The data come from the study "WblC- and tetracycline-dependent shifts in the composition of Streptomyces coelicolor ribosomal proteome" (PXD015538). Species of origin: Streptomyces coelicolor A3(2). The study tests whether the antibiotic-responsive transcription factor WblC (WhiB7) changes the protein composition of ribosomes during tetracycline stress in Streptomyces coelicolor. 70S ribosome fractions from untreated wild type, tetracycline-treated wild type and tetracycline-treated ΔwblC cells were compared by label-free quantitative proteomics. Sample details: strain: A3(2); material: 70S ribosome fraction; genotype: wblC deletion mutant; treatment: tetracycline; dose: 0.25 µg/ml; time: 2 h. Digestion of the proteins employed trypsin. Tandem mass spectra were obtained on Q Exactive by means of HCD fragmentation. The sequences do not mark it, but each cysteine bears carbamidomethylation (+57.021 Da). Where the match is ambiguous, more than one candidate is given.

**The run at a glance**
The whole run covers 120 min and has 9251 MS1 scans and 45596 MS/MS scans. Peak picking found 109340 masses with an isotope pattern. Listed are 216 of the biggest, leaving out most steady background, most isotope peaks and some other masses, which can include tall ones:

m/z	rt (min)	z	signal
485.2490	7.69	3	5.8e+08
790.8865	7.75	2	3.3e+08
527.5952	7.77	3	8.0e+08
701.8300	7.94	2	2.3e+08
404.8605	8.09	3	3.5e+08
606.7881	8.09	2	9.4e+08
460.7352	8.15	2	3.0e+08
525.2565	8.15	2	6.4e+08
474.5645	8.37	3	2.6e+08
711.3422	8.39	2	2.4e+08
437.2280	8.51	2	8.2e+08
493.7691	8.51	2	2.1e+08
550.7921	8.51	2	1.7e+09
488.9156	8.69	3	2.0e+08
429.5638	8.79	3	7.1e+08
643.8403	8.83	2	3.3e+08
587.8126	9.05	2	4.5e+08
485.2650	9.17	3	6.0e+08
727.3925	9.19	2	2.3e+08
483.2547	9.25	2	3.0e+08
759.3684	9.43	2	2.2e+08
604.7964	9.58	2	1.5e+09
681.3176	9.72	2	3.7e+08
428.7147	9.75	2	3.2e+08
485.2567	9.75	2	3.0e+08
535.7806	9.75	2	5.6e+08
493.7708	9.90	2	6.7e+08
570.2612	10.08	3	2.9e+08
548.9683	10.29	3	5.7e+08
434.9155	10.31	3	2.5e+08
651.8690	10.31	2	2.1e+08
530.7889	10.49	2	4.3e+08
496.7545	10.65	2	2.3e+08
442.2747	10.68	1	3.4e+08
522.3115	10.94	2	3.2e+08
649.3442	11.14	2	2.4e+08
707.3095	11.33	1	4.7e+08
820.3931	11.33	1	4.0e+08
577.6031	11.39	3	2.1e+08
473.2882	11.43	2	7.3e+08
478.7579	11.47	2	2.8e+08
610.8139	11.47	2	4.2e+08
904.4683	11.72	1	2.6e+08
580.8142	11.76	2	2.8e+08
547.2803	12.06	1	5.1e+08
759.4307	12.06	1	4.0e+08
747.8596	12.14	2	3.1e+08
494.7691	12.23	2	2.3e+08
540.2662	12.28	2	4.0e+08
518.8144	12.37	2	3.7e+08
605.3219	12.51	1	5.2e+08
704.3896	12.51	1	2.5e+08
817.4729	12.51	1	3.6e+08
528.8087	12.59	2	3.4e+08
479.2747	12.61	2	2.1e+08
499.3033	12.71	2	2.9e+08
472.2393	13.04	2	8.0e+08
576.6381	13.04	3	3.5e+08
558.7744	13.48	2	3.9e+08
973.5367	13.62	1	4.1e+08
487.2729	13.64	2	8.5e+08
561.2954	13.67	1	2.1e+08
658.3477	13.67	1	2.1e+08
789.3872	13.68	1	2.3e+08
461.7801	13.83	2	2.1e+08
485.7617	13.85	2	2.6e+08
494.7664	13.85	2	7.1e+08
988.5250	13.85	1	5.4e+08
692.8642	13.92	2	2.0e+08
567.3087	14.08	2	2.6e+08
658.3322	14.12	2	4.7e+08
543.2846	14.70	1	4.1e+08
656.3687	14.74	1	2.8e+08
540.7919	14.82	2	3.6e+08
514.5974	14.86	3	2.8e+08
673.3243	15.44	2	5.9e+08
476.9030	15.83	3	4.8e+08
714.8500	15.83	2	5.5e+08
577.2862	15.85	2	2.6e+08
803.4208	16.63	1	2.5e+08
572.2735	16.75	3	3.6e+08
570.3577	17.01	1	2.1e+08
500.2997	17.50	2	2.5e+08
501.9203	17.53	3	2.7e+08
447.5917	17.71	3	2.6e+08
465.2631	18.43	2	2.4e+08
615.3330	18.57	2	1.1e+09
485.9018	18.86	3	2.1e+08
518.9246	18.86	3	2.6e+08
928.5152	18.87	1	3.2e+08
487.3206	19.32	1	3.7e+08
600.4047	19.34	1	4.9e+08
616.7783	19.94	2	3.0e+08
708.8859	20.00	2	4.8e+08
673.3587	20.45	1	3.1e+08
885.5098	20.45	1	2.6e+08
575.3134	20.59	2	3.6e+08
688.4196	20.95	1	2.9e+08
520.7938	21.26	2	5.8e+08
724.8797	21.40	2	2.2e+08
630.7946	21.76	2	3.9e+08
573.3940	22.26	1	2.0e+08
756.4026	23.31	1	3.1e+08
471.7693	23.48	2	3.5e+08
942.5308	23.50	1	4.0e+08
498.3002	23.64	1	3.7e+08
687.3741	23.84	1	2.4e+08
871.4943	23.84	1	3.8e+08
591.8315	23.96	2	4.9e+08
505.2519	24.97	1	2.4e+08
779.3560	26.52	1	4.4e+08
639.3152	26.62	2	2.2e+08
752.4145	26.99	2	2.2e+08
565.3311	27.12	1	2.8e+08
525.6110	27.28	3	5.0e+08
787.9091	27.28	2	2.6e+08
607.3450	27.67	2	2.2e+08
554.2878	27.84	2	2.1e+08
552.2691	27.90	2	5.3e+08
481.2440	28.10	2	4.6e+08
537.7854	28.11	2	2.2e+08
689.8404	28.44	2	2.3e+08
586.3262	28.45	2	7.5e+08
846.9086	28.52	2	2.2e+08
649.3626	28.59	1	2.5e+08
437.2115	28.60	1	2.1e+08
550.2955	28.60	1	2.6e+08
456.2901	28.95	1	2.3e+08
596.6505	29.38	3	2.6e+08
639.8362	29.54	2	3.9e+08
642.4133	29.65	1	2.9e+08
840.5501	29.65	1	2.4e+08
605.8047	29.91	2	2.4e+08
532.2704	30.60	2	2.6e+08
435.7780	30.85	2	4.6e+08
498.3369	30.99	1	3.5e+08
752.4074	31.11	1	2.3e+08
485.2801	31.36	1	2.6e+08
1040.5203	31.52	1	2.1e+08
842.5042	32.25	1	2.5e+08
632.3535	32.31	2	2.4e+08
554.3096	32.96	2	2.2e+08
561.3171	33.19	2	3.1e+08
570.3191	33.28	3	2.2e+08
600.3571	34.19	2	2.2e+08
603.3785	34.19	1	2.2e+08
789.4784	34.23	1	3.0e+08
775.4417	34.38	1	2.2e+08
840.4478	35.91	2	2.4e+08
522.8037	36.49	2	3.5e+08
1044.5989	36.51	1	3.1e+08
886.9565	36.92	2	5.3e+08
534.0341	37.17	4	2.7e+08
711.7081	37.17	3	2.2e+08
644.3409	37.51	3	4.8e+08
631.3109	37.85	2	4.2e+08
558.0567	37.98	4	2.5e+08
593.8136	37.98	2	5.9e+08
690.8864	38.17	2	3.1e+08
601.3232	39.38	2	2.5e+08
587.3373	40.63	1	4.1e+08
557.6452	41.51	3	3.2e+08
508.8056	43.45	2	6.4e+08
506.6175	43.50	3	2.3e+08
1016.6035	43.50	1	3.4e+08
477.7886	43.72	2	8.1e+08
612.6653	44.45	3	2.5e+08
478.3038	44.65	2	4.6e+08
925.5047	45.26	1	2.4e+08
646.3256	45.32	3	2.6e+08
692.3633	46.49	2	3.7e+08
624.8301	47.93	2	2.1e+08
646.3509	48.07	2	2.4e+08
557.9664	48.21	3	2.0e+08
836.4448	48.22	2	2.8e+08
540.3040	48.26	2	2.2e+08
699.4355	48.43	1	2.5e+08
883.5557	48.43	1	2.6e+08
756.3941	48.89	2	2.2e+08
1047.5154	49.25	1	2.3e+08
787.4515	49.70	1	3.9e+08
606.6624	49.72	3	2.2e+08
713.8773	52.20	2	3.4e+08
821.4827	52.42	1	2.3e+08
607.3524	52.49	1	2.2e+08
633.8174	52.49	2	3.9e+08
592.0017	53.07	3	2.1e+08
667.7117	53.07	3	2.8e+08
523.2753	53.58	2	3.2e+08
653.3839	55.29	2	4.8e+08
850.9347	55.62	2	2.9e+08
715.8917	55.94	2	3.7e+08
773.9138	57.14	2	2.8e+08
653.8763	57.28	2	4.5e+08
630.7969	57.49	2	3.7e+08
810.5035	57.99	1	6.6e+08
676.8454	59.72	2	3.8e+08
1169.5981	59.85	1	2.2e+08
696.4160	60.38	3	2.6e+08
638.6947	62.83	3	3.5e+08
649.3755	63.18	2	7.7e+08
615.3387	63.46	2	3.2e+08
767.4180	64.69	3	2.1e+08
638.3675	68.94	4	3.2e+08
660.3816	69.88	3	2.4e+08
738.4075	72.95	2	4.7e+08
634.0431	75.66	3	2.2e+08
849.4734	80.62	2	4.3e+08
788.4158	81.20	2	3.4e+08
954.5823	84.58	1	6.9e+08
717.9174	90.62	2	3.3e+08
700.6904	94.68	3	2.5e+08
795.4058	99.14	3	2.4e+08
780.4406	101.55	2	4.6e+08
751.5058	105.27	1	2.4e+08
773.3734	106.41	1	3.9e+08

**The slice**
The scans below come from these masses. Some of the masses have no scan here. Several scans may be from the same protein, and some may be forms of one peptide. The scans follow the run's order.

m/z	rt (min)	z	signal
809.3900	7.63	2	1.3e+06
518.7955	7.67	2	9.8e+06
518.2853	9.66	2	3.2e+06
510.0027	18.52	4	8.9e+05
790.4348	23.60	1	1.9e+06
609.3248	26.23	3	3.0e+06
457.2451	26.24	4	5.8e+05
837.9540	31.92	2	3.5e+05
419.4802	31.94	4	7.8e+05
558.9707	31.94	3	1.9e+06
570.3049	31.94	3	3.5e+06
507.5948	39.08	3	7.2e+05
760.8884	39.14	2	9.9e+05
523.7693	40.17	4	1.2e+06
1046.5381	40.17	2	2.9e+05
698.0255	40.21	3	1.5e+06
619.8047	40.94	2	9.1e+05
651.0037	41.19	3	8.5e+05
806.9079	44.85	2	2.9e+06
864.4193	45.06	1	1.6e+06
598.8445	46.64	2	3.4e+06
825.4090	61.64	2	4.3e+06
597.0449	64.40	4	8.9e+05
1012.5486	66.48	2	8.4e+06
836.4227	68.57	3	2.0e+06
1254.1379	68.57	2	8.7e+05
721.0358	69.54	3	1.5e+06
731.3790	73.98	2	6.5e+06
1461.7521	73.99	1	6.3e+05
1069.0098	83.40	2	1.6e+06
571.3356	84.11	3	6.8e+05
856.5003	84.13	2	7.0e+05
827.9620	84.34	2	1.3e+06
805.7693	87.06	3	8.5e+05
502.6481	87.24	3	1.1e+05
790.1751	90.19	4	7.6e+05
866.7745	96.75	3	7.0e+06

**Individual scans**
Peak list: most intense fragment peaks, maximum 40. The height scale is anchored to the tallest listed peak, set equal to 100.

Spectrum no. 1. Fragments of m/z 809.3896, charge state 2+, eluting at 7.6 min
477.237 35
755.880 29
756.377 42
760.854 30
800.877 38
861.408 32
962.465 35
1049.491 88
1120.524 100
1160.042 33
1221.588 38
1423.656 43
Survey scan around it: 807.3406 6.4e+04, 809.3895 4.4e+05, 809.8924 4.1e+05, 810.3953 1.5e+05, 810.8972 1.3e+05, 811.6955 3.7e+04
Assignments: 477.24 y5+; 861.41 y9+; 962.47 y10+; 1049.49 y11+; 1120.52 y12+; 1221.59 y13+; 1423.66 y15+; 760.85 y16++; 800.88 parent-NH3++
Putative peptide: PPTTTASTGQQAGTSGR, 0.99

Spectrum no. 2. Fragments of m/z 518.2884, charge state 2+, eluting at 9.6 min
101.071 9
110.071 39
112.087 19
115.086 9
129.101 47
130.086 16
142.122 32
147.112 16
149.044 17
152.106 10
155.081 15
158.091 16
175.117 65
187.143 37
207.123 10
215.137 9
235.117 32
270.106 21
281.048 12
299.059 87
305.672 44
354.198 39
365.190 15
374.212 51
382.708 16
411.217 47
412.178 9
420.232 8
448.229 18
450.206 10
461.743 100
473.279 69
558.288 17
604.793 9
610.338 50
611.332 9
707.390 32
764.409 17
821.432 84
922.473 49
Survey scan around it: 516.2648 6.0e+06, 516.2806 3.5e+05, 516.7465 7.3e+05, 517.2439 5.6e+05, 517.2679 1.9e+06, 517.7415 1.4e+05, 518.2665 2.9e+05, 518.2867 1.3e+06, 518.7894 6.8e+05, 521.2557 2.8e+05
Assignments: 175.12 y1+; 374.21 y3+; 473.28 y4+; 610.34 y5+; 305.67 y5++; 707.39 y6+; 354.20 y6++; 764.41 y7+; 382.71 y7++; 821.43 y8+; 411.22 y8++; 922.47 y9+; 461.74 y9++; 215.14 b2+; 158.09 y1-NH3+; 187.14 a2+; 155.08 int(GP); 207.12 int(PH-CO); 235.12 int(PH); 365.19 int(HVQ); 101.07 immonium Q; 110.07 immonium H; 112.09 immonium R-NH3
Putative peptide: ITGGPHVQAR, 0.90

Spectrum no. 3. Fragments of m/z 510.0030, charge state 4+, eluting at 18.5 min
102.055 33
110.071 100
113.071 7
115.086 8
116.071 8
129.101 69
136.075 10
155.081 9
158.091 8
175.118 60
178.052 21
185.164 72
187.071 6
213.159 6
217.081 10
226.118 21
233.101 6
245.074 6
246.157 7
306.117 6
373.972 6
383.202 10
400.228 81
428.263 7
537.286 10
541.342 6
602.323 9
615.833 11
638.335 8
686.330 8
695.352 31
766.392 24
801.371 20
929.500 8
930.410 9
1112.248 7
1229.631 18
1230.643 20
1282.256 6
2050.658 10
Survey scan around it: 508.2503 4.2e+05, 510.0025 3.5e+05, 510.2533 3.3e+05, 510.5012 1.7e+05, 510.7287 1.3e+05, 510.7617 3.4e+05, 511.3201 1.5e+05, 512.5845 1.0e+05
Assignments: 175.12 y1+; 400.23 y3+; 537.29 y4+; 638.34 y5+; 695.35 y6+; 766.39 y7+; 213.16 b2+; 158.09 y1-NH3+; 383.20 y3-NH3+; 185.16 a2+; 187.07 int(EG); 217.08 int(DE-CO); 226.12 int(PQ); 245.07 int(DE); 102.06 immonium E; 110.07 immonium H
Putative peptide: LVDEGRITEEEAGTHPQR, 0.90

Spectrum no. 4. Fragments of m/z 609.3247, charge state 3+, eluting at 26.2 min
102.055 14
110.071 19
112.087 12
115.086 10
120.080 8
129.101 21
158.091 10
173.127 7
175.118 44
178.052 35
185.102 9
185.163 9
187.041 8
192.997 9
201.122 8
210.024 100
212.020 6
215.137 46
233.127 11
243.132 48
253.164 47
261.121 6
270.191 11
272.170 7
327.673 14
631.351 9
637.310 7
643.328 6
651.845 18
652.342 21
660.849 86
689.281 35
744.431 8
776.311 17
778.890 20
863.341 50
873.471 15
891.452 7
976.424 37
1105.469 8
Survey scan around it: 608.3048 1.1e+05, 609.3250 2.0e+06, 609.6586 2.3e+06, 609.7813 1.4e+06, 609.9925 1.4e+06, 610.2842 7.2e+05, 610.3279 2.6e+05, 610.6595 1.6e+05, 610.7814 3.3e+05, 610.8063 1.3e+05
Assignments: 175.12 y1+; 327.67 y5++; 778.89 y13++; 270.19 b2+; 631.35 b5+; 744.43 b6+; 873.47 b7+; 158.09 y1-NH3+; 637.31 y5-NH3+; 253.16 b2-NH3+; 102.06 immonium E; 110.07 immonium H; 112.09 immonium R-NH3
Putative peptide: IRPYTLEVAEGHRER, 0.90

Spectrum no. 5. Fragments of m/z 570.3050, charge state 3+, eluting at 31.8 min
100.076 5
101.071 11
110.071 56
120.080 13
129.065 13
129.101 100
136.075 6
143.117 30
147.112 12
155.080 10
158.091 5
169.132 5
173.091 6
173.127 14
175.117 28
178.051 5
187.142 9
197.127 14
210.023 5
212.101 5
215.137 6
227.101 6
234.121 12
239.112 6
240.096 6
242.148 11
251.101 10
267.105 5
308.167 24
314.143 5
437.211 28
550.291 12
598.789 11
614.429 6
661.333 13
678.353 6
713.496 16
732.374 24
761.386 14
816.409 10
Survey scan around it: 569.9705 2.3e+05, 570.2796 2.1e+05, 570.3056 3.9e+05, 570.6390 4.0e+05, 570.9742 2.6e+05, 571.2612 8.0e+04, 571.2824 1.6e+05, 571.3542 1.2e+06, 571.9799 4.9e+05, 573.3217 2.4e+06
Assignments: 175.12 y1+; 661.33 y5+; 732.37 y6+; 598.79 y10++; 173.09 b2+; 158.09 y1-NH3+; 155.08 b2-H2O+; 101.07 immonium Q; 110.07 immonium H
Putative peptide: ATVKLPETHAAQTWR, 0.90

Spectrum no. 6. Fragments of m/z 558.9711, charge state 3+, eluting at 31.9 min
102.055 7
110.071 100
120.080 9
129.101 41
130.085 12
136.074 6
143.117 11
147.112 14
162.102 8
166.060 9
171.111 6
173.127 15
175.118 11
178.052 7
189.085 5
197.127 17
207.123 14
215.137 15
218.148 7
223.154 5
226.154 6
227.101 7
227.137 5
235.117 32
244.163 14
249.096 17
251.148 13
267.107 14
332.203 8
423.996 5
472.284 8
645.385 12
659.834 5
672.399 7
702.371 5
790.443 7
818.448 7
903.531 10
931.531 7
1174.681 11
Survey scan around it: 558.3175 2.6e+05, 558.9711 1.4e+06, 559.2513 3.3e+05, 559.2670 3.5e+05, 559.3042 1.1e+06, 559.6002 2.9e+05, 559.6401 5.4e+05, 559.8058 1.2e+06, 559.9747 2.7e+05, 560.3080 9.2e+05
Assignments: 147.11 y1+; 244.16 y2+; 1174.68 y11+; 267.11 b2+; 659.83 b12++; 129.10 y1-H2O+; 130.09 y1-NH3+; 226.15 y2-H2O+; 227.14 y2-NH3+; 249.10 b2-H2O+; 102.06 a1+; 110.07 immonium H
Putative peptide: (ac)-SHPHPELGRPPALPK, 0.90

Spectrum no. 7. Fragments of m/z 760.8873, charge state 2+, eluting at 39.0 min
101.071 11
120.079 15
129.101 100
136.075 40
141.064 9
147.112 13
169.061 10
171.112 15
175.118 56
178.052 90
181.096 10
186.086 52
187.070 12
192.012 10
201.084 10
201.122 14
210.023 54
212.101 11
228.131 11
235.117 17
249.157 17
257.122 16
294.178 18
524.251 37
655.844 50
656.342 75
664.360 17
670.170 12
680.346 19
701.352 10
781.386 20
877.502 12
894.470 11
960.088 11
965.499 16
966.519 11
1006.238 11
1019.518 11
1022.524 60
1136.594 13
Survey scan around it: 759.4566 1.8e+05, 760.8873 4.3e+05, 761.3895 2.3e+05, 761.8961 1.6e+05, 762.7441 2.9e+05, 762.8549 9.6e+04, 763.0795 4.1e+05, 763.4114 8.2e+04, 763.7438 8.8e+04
Assignments: 175.12 y1+; 524.25 y4+; 680.35 y6+; 781.39 y7+; 894.47 y8+; 965.50 y9+; 1022.52 y10+; 186.09 b2+; 257.12 b3+; 169.06 b2-NH3+
Putative peptide: ANAELGALTGVPHDR, 0.99

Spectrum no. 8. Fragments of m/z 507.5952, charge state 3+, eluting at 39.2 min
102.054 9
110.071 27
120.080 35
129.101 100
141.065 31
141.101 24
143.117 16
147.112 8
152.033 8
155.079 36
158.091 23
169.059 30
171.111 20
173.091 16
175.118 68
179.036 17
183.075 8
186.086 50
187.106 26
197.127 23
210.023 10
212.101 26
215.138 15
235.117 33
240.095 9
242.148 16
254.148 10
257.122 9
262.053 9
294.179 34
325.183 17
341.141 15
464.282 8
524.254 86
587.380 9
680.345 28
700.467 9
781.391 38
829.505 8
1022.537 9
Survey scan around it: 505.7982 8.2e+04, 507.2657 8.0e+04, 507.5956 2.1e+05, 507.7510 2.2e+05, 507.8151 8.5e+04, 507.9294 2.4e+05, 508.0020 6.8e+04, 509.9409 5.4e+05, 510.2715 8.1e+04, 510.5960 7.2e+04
The same neutral mass as scan 7, at another charge and at about the same time. Recurring here: that scan's b2+, b3+, y1+, y4+, y6+, y7+ and y10+.
Assignments: 175.12 y1+; 524.25 y4+; 680.35 y6+; 781.39 y7+; 1022.54 y10+; 186.09 b2+; 257.12 b3+; 169.06 b2-NH3+; 240.10 b3-NH3+; 158.09 a2+; 242.15 int(LGA); 254.15 int(GVP); 102.05 immonium E; 110.07 immonium H
Putative peptide: ANAELGALTGVPHDR, 0.99

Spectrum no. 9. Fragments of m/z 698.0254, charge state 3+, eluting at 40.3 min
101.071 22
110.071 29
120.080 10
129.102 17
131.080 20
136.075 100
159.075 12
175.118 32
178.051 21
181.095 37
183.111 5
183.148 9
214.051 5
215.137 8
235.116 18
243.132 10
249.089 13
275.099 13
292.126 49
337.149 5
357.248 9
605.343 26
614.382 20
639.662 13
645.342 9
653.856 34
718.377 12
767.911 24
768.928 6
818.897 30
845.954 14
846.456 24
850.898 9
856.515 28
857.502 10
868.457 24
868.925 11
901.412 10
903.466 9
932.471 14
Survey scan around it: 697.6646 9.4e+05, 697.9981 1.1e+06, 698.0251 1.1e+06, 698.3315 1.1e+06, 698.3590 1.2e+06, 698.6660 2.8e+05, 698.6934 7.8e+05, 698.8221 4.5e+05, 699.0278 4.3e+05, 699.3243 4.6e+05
Assignments: 175.12 y1+; 653.86 y10++; 718.38 y11++; 767.91 y12++; 845.95 y14++; 903.47 y15++; 159.08 b2+; 645.34 y10-NH3++; 131.08 a2+; 101.07 immonium Q; 110.07 immonium H; 846.46 y14++ isotope
Putative peptide: SAQDGVVEPHQMQQLIRR, 0.90

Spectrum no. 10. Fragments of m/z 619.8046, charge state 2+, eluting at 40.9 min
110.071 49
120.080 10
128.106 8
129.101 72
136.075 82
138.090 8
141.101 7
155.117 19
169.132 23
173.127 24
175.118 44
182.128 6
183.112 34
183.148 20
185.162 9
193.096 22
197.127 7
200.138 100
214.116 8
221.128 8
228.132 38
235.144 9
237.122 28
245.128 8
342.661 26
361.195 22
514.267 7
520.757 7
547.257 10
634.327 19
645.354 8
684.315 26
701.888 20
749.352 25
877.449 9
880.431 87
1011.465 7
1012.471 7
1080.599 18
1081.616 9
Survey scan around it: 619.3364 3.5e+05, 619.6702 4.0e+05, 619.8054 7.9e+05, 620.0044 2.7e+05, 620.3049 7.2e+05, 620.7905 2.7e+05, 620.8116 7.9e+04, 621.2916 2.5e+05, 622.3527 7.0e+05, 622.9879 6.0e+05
Assignments: 175.12 y1+; 361.20 y2+; 547.26 y4+; 684.32 y5+; 342.66 y5++; 880.43 y7+; 1011.47 y8+; 228.13 b2+; 200.14 a2+; 169.13 int(PV-CO); 197.13 int(PV); 245.13 int(LM); 110.07 immonium H; 1012.47 y8+ isotope
Putative peptide: NLMPVHGEWR, 0.99

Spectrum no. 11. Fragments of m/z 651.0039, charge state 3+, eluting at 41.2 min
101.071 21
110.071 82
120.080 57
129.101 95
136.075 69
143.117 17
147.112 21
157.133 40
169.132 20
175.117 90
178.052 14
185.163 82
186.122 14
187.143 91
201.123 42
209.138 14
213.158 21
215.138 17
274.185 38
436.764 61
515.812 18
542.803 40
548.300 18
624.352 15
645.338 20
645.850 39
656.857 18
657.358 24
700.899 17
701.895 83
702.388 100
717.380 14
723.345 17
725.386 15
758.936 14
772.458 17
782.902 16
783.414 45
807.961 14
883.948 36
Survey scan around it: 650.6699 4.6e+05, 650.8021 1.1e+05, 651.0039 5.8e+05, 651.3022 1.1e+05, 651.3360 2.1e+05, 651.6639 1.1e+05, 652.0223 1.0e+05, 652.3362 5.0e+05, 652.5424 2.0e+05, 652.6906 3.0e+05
Assignments: 175.12 y1+; 274.19 y2+; 436.76 y7++; 542.80 y9++; 656.86 y11++; 725.39 y12++; 782.90 y13++; 157.13 a2+; 110.07 immonium H; 657.36 y11++ isotope
Putative peptide: ALGSGDHVEPDLSIREVR at M+1, 0.90

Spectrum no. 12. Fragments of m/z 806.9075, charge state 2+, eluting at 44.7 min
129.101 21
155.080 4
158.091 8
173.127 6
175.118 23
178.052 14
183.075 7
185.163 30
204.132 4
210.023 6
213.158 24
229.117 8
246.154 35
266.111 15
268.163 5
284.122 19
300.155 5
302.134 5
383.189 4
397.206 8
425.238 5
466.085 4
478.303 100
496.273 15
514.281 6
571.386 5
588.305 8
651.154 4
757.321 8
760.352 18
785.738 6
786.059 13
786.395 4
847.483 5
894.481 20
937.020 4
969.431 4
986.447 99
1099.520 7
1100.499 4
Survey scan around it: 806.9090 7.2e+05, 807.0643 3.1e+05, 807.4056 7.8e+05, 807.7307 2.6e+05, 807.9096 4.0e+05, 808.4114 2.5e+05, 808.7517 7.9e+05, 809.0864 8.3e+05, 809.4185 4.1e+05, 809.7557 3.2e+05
Assignments: 175.12 y1+; 246.15 y2+; 588.31 y5+; 760.35 y7+; 986.45 y9+; 1099.52 y10+; 213.16 b2+; 514.28 b5+; 158.09 y1-NH3+; 496.27 b5-H2O+; 185.16 a2+; 229.12 int(VE); 266.11 int(PEG-H2O); 284.12 int(PEG); 300.16 int(VEA); 302.13 int(EAT); 397.21 int(IPEG)
Putative peptide: LVEATIPEGDLNDAR, 0.99

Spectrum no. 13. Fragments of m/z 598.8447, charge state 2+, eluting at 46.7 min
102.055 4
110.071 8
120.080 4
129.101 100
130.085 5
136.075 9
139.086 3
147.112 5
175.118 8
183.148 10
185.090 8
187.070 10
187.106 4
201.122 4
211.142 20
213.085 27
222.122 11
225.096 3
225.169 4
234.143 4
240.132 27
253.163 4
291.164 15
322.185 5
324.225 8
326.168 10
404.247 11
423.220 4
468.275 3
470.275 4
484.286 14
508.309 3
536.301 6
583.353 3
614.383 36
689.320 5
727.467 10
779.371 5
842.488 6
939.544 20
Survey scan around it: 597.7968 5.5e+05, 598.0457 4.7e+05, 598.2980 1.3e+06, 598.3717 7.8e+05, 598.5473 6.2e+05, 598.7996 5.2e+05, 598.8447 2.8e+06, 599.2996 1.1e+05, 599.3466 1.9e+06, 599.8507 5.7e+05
Assignments: 147.11 y1+; 234.14 y2+; 291.16 y3+; 404.25 y4+; 614.38 y6+; 727.47 y7+; 842.49 y8+; 939.54 y9+; 470.28 y9++; 129.10 y1-H2O+; 130.09 y1-NH3+; 240.13 b2-H2O+; 102.06 a1+; 324.23 int(IPL); 326.17 int(PDI); 423.22 int(PDIP); 468.28 int(PLIGS); 536.30 int(PDIPL)
Putative peptide: EKPDIPLIGSK, 0.99

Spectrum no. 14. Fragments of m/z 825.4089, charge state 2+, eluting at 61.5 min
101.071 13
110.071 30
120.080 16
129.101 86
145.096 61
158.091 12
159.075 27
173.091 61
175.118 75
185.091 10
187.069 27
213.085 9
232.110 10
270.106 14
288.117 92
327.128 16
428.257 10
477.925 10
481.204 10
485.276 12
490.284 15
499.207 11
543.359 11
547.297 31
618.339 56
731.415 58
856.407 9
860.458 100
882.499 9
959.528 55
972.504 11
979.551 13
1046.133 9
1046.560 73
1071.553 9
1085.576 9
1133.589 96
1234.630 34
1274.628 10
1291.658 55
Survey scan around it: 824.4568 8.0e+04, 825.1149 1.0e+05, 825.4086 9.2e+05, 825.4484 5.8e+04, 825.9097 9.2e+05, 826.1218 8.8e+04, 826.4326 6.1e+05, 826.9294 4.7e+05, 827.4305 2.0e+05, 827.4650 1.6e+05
Assignments: 175.12 y1+; 547.30 y4+; 618.34 y5+; 731.42 y6+; 860.46 y7+; 959.53 y8+; 1046.56 y9+; 1133.59 y10+; 1234.63 y11+; 1291.66 y12+; 173.09 b2+; 288.12 b3+; 158.09 y1-NH3+; 1274.63 y12-NH3+; 270.11 b3-H2O+; 499.21 b6-H2O+; 145.10 a2+; 159.08 int(GT); 187.07 int(AD)
Putative peptide: TADAGTSSVELACVLR, 0.99

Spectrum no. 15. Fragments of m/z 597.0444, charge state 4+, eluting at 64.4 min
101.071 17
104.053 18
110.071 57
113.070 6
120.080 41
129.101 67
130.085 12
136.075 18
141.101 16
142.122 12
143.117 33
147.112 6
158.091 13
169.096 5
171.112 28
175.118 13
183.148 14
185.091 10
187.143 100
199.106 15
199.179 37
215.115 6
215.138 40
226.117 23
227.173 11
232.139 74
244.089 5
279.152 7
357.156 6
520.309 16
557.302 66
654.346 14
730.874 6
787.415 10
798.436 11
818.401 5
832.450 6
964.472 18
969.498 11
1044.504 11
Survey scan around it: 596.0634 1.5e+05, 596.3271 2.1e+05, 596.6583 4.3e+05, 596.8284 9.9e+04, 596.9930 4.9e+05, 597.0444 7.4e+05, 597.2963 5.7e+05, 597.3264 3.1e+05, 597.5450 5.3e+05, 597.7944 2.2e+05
Assignments: 175.12 y1+; 232.14 y2+; 557.30 y5+; 279.15 y5++; 798.44 y7+; 1044.50 y9+; 964.47 y17++; 199.11 b2+; 158.09 y1-NH3+; 215.12 y2-NH3+; 171.11 a2+; 141.10 int(PA-CO); 169.10 int(PA); 226.12 int(PAG); 244.09 int(DQ); 357.16 int(PAGM); 101.07 immonium Q; 104.05 immonium M; 110.07 immonium H; 120.08 immonium F
Putative peptide: TPAGMVVHTGDFKMDQLPLDGR, 0.90

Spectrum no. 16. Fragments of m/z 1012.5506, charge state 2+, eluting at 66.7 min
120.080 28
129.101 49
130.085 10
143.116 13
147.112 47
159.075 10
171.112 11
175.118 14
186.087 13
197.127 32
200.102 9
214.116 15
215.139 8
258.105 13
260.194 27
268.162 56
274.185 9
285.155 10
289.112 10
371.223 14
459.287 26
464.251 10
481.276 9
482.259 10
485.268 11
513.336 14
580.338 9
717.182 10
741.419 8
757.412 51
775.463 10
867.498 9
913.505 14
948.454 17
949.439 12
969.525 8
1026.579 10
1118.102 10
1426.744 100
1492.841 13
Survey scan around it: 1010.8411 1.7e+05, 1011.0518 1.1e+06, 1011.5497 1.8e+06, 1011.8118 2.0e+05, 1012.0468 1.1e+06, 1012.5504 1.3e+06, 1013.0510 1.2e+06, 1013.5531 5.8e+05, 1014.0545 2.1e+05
Assignments: 175.12 y1+; 274.19 y2+; 757.41 y7+; 913.51 y9+; 1026.58 y10+; 1426.74 y14+; 215.14 b2+; 197.13 b2-H2O+; 268.16 b3-H2O+; 481.28 b5-H2O+; 482.26 b5-NH3+; 580.34 b6-H2O+; 143.12 int(AV-CO); 159.08 int(SA); 171.11 int(AV); 214.12 int(VN); 285.16 int(AVN)
Putative peptide: LTAVNVPTSDLGVPVSAEVR, 0.90

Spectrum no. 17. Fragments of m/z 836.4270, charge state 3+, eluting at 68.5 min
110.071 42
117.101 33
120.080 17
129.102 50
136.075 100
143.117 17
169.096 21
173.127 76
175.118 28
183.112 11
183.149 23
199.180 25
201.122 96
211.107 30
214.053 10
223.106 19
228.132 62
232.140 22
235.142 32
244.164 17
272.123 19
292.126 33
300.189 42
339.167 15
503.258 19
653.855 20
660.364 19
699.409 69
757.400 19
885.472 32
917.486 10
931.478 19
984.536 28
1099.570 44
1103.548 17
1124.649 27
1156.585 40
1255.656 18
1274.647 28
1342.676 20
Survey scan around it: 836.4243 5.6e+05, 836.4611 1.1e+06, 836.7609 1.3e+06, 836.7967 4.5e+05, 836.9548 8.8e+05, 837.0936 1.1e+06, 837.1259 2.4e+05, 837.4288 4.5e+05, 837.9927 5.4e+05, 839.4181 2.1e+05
Assignments: 175.12 y1+; 699.41 y6+; 885.47 y8+; 984.54 y9+; 1099.57 y10+; 1156.59 y11+; 1255.66 y12+; 1342.68 y13+; 228.13 b2+; 211.11 b2-NH3+; 339.17 b4-NH3+; 272.12 int(VDG); 292.13 int(AGY); 300.19 int(LSV); 136.08 immonium Y
Putative peptide: VQAGYVYVDGLSVGDVGEPALKDR, 0.90

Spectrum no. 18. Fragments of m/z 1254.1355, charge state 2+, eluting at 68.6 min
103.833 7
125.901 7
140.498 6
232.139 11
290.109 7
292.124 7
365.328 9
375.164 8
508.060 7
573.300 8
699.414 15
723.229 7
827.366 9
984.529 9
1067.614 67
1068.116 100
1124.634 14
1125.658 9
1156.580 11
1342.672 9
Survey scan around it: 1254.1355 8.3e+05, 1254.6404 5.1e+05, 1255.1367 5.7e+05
Same neutral mass as scan 17, at another charge and at about the same time. Shared peaks include scan 17's y6+, y9+, y11+ and y13+.
Assignments: 699.41 y6+; 984.53 y9+; 1156.58 y11+; 1342.67 y13+
Putative peptide: VQAGYVYVDGLSVGDVGEPALKDR, 0.60

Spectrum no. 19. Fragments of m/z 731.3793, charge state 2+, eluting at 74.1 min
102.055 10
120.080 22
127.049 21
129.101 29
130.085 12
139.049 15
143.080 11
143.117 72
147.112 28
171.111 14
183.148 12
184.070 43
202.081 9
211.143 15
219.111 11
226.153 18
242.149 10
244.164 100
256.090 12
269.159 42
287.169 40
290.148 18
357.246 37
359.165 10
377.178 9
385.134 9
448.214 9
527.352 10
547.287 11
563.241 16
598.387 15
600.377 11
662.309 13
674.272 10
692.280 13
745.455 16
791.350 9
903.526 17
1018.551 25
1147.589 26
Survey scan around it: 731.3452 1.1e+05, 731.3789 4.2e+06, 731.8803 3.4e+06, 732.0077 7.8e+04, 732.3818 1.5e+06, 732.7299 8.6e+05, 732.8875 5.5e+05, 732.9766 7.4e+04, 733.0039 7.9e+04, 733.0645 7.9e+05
Assignments: 147.11 y1+; 244.16 y2+; 357.25 y3+; 527.35 y5+; 598.39 y6+; 745.46 y7+; 903.53 y9+; 1018.55 y10+; 1147.59 y11+; 202.08 b3+; 129.10 y1-H2O+; 130.09 y1-NH3+; 226.15 y2-H2O+; 127.05 b2-H2O+; 184.07 b3-H2O+; 143.08 int(AA); 143.12 int(GI-CO); 171.11 int(GI); 183.15 int(LP-CO); 211.14 int(LP); 219.11 int(AF); 242.15 int(AAV); 290.15 int(AFA); 377.18 int(SAFA); 102.06 immonium E; 120.08 immonium F
Putative peptide: GSGIEDSAFAAVLPK, 0.99

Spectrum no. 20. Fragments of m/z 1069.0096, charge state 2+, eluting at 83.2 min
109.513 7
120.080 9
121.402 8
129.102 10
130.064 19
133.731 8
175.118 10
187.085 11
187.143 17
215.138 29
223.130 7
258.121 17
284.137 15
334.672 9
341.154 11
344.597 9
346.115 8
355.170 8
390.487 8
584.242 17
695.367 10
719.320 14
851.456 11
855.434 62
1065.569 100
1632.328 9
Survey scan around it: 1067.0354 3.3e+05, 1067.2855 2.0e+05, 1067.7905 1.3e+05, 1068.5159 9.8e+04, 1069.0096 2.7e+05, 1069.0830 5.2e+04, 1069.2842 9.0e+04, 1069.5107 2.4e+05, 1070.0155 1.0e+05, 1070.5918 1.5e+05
Assignments: 175.12 y1+; 855.43 y7+; 1065.57 y9+; 258.12 b2+; 341.15 b3-H2O+; 584.24 int(PWAND)
Putative peptide: AWTEPWANDPLPGTYYVR at M+1, 0.60

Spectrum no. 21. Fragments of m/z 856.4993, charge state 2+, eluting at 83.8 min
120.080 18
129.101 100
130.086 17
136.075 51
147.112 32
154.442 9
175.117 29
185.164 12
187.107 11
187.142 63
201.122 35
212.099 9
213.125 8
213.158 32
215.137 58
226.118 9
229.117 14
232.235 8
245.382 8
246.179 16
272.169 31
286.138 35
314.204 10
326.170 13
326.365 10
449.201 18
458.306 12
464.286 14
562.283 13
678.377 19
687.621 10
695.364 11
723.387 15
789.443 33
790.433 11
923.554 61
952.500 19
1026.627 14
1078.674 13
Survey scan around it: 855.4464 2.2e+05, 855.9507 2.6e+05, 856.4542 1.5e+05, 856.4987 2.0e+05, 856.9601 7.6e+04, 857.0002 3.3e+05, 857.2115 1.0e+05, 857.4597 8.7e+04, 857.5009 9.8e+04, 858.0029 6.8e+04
Assignments: 147.11 y1+; 246.18 y2+; 923.55 y9+; 229.12 b2+; 286.14 b3+; 449.20 b4+; 562.28 b5+; 789.44 b7+; 129.10 y1-H2O+; 130.09 y1-NH3+; 201.12 a2+; 464.29 int(PPGLV); 136.08 immonium Y
Putative peptide: DLGYLKVPPGLVVDVK, 0.90

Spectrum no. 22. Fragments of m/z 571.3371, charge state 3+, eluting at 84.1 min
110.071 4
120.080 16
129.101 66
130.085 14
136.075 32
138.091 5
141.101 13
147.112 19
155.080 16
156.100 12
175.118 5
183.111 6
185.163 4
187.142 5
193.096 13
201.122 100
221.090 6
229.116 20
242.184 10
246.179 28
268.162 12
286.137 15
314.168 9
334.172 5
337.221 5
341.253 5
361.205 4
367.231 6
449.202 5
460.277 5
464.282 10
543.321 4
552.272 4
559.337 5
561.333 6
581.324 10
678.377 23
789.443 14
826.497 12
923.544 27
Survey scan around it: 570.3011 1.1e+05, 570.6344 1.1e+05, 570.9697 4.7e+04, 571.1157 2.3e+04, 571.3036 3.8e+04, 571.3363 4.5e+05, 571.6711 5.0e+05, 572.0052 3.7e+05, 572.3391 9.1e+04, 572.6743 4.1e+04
The same neutral mass as scan 21, in a different charge state and at about the same time. The peaks in common include scan 21's b2+, b3+, b4+, b7+, y1+, y2+ and y9+.
Assignments: 147.11 y1+; 246.18 y2+; 361.21 y3+; 460.28 y4+; 559.34 y5+; 826.50 y8+; 923.54 y9+; 229.12 b2+; 286.14 b3+; 449.20 b4+; 789.44 b7+; 129.10 y1-H2O+; 130.09 y1-NH3+; 201.12 a2+; 155.08 int(PG); 193.10 int(GY-CO); 221.09 int(GY); 242.18 int(LK); 268.16 int(PGL); 314.17 int(VVD); 334.17 int(LGY); 341.25 int(LKV); 367.23 int(PGLV); 464.28 int(PPGLV); 581.32 int(PGLVVD); 136.08 immonium Y
Putative peptide: DLGYLKVPPGLVVDVK, 0.99

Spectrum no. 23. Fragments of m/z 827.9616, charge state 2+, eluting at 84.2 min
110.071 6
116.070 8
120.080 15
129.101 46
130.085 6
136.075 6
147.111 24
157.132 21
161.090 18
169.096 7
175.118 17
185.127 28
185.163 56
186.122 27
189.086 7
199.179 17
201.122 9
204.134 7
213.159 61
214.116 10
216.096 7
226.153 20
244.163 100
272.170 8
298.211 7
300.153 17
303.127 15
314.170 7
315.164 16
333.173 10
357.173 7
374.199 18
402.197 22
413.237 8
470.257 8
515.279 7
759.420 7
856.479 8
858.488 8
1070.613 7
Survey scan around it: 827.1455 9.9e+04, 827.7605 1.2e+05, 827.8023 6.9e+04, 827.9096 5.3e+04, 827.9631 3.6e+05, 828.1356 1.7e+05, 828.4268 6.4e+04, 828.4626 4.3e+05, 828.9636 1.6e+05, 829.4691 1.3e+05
Assignments: 147.11 y1+; 204.13 y2+; 333.17 y3+; 759.42 y7+; 858.49 y8+; 213.16 b2+; 129.10 y1-H2O+; 130.09 y1-NH3+; 186.12 y2-H2O+; 315.16 y3-H2O+; 185.16 a2+; 298.21 int(VVV); 314.17 int(IAE); 413.24 int(VIAE)
Putative peptide: IVIAEDGVVVDLVEGK, 0.90

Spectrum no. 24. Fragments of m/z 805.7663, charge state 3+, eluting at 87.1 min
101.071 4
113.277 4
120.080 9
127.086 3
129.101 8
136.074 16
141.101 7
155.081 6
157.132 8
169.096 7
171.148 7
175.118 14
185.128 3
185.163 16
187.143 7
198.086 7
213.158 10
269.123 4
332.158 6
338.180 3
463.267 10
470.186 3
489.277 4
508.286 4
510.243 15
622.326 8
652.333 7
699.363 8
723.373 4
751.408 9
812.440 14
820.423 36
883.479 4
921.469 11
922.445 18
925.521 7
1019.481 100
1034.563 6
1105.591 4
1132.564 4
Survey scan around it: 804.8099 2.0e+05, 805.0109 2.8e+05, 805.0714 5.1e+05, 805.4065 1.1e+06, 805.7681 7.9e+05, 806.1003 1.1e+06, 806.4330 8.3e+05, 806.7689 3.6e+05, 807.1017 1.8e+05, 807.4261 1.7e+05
Assignments: 175.12 y1+; 338.18 y2+; 508.29 y4+; 622.33 y5+; 922.45 y8+; 1019.48 y9+; 510.24 y9++; 1132.56 y10+; 213.16 b2+; 699.36 b7+; 812.44 b8+; 925.52 b9+; 185.16 a2+; 127.09 int(PG-CO); 155.08 int(PG); 157.13 int(LA-CO); 185.13 int(LA); 269.12 int(PGN); 136.07 immonium Y
Putative peptide: IVNGDTVILASSLIPGNENAVYR, 0.99

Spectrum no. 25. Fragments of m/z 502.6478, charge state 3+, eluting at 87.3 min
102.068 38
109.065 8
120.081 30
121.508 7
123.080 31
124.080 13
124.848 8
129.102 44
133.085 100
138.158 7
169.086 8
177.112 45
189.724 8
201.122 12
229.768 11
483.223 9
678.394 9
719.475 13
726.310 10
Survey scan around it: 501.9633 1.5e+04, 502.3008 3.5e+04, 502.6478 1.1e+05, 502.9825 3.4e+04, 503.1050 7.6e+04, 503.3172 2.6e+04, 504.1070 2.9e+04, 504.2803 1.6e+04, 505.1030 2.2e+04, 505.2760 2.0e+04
Assignments: none
Putative peptide: no confident match

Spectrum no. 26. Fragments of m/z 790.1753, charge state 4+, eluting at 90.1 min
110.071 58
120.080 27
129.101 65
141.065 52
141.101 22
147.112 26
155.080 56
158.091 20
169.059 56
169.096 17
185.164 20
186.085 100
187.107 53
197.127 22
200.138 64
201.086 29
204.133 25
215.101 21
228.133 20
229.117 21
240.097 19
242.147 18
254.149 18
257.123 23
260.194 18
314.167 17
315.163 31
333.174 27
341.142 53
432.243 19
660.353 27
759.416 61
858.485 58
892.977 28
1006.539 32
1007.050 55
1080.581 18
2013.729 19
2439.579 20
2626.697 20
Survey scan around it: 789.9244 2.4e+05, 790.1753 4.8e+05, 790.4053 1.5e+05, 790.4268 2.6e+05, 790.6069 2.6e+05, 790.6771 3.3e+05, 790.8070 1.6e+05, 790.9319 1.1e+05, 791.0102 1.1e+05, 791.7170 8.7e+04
Assignments: 147.11 y1+; 204.13 y2+; 333.17 y3+; 432.24 y4+; 660.35 y6+; 759.42 y7+; 858.49 y8+; 1080.58 y20++; 186.09 b2+; 257.12 b3+; 129.10 y1-H2O+; 187.11 y2-NH3+; 315.16 y3-H2O+; 169.06 b2-NH3+; 240.10 b3-NH3+; 158.09 a2+; 197.13 int(VP); 201.09 int(AE); 215.10 int(VD); 229.12 int(DL); 242.15 int(LGA); 254.15 int(GVP); 314.17 int(AEL); 110.07 immonium H
Putative peptide: ANAELGALTGVPHDRIVIAEDGVVVDLVEGK at M+1, 0.90

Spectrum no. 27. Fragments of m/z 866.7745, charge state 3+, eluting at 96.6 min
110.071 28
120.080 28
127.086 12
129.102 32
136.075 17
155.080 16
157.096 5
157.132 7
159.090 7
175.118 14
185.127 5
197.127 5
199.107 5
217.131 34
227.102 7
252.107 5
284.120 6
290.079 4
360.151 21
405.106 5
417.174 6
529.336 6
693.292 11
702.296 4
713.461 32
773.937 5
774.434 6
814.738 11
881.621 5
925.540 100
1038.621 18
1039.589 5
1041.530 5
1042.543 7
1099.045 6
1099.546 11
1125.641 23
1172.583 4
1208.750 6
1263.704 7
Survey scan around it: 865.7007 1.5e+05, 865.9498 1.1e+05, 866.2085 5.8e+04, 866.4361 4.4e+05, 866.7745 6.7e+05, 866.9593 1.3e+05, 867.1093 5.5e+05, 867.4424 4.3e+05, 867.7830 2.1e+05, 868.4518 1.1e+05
Assignments: 175.12 y1+; 529.34 y5+; 713.46 y7+; 925.54 y9+; 1038.62 y10+; 1125.64 y11+; 773.94 y15++; 1041.53 y19++; 1099.05 y20++; 1172.58 y21++; 157.10 b2+; 129.10 a2+; 127.09 int(GP-CO); 155.08 int(GP); 157.13 int(AL-CO); 185.13 int(AL); 252.11 int(NH); 284.12 int(PDA); 290.08 int(CE); 360.15 int(PFD); 405.11 int(DCE); 417.17 int(GPFD); 110.07 immonium H; 120.08 immonium F; 774.43 y15++ isotope; 1099.55 y20++ isotope
Putative peptide: VGPFDCEFVAVNHSIPDALAVAIR at M+1, 0.90

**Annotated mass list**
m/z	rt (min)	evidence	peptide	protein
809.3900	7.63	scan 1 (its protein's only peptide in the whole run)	PPTTTASTGQQAGTSGR	Penicillin acylase (Q8CJX4) (rests on one peptide)
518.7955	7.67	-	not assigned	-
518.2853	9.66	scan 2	ITGGPHVQAR	rnj
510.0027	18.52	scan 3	LVDEGRITEEEAGTHPQR	Serine/threonine protein phosphatase PstP (Q9XA19)
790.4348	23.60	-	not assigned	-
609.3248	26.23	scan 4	IRPYTLEVAEGHRER	rnj
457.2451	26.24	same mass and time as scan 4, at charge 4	IRPYTLEVAEGHRER	rnj
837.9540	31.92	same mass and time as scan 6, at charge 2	(ac)-SHPHPELGRPPALPK	rnj
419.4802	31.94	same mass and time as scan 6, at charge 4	(ac)-SHPHPELGRPPALPK	rnj
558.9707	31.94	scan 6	(ac)-SHPHPELGRPPALPK	rnj
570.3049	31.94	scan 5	ATVKLPETHAAQTWR	Secreted protein (O86589)
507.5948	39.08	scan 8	ANAELGALTGVPHDR	rnj
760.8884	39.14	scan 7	ANAELGALTGVPHDR	rnj
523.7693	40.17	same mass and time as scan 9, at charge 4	SAQDGVVEPHQMQQLIRR	rnj
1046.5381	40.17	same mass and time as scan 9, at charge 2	SAQDGVVEPHQMQQLIRR	rnj
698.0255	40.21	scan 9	SAQDGVVEPHQMQQLIRR	rnj
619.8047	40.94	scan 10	NLMPVHGEWR	rnj
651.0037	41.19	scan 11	ALGSGDHVEPDLSIREVR at M+1	Serine/threonine protein phosphatase PstP (Q9XA19)
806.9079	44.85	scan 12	LVEATIPEGDLNDAR	Serine/threonine protein phosphatase PstP (Q9XA19)
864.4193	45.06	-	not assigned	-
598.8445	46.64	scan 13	EKPDIPLIGSK	rnj
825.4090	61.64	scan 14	TADAGTSSVELACVLR	Secreted protein (O86589)
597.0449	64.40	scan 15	TPAGMVVHTGDFKMDQLPLDGR	rnj
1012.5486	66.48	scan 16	LTAVNVPTSDLGVPVSAEVR	Secreted protein (O86589)
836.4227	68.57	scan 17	VQAGYVYVDGLSVGDVGEPALKDR	rnj
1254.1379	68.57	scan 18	VQAGYVYVDGLSVGDVGEPALKDR (uncertain)	rnj, if the peptide is right
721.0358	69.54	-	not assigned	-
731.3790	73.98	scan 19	GSGIEDSAFAAVLPK	rnj
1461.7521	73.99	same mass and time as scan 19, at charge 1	GSGIEDSAFAAVLPK	rnj
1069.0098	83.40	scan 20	AWTEPWANDPLPGTYYVR at M+1 (uncertain)	Secreted protein (O86589), if the peptide is right
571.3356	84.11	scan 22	DLGYLKVPPGLVVDVK	rnj
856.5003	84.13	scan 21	DLGYLKVPPGLVVDVK	rnj
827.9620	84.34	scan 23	IVIAEDGVVVDLVEGK	rnj
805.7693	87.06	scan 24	IVNGDTVILASSLIPGNENAVYR	rnj
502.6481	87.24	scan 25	not assigned	-
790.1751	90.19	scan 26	ANAELGALTGVPHDRIVIAEDGVVVDLVEGK at M+1	rnj
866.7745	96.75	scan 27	VGPFDCEFVAVNHSIPDALAVAIR at M+1	rnj

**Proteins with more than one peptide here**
- Scans 2, 4, 6, 7, 8, 9, 10, 13, 15, 17, 19, 21, 22, 23, 24, 26 and 27: 15 peptides of Ribonuclease J (rnj, O86842). These scans cover residues 2-16, 99-109, 124-184, 278-293, 330-352, 394-403, 407-437, 444-467, 489-513 and 521-538 of its 561 residues. Scan 18 may belong here too.
- Scans 3, 11 and 12: 3 peptides of Serine/threonine protein phosphatase PstP (SCO3845, Q9XA19). These scans cover residues 139-156, 162-179 and 405-419 of its 515 residues.
- Scans 5, 14 and 16: 3 peptides of Secreted protein (SCO6224, O86589). These scans cover residues 83-97, 118-133 and 155-174 of its 271 residues. Scan 20 may belong here too.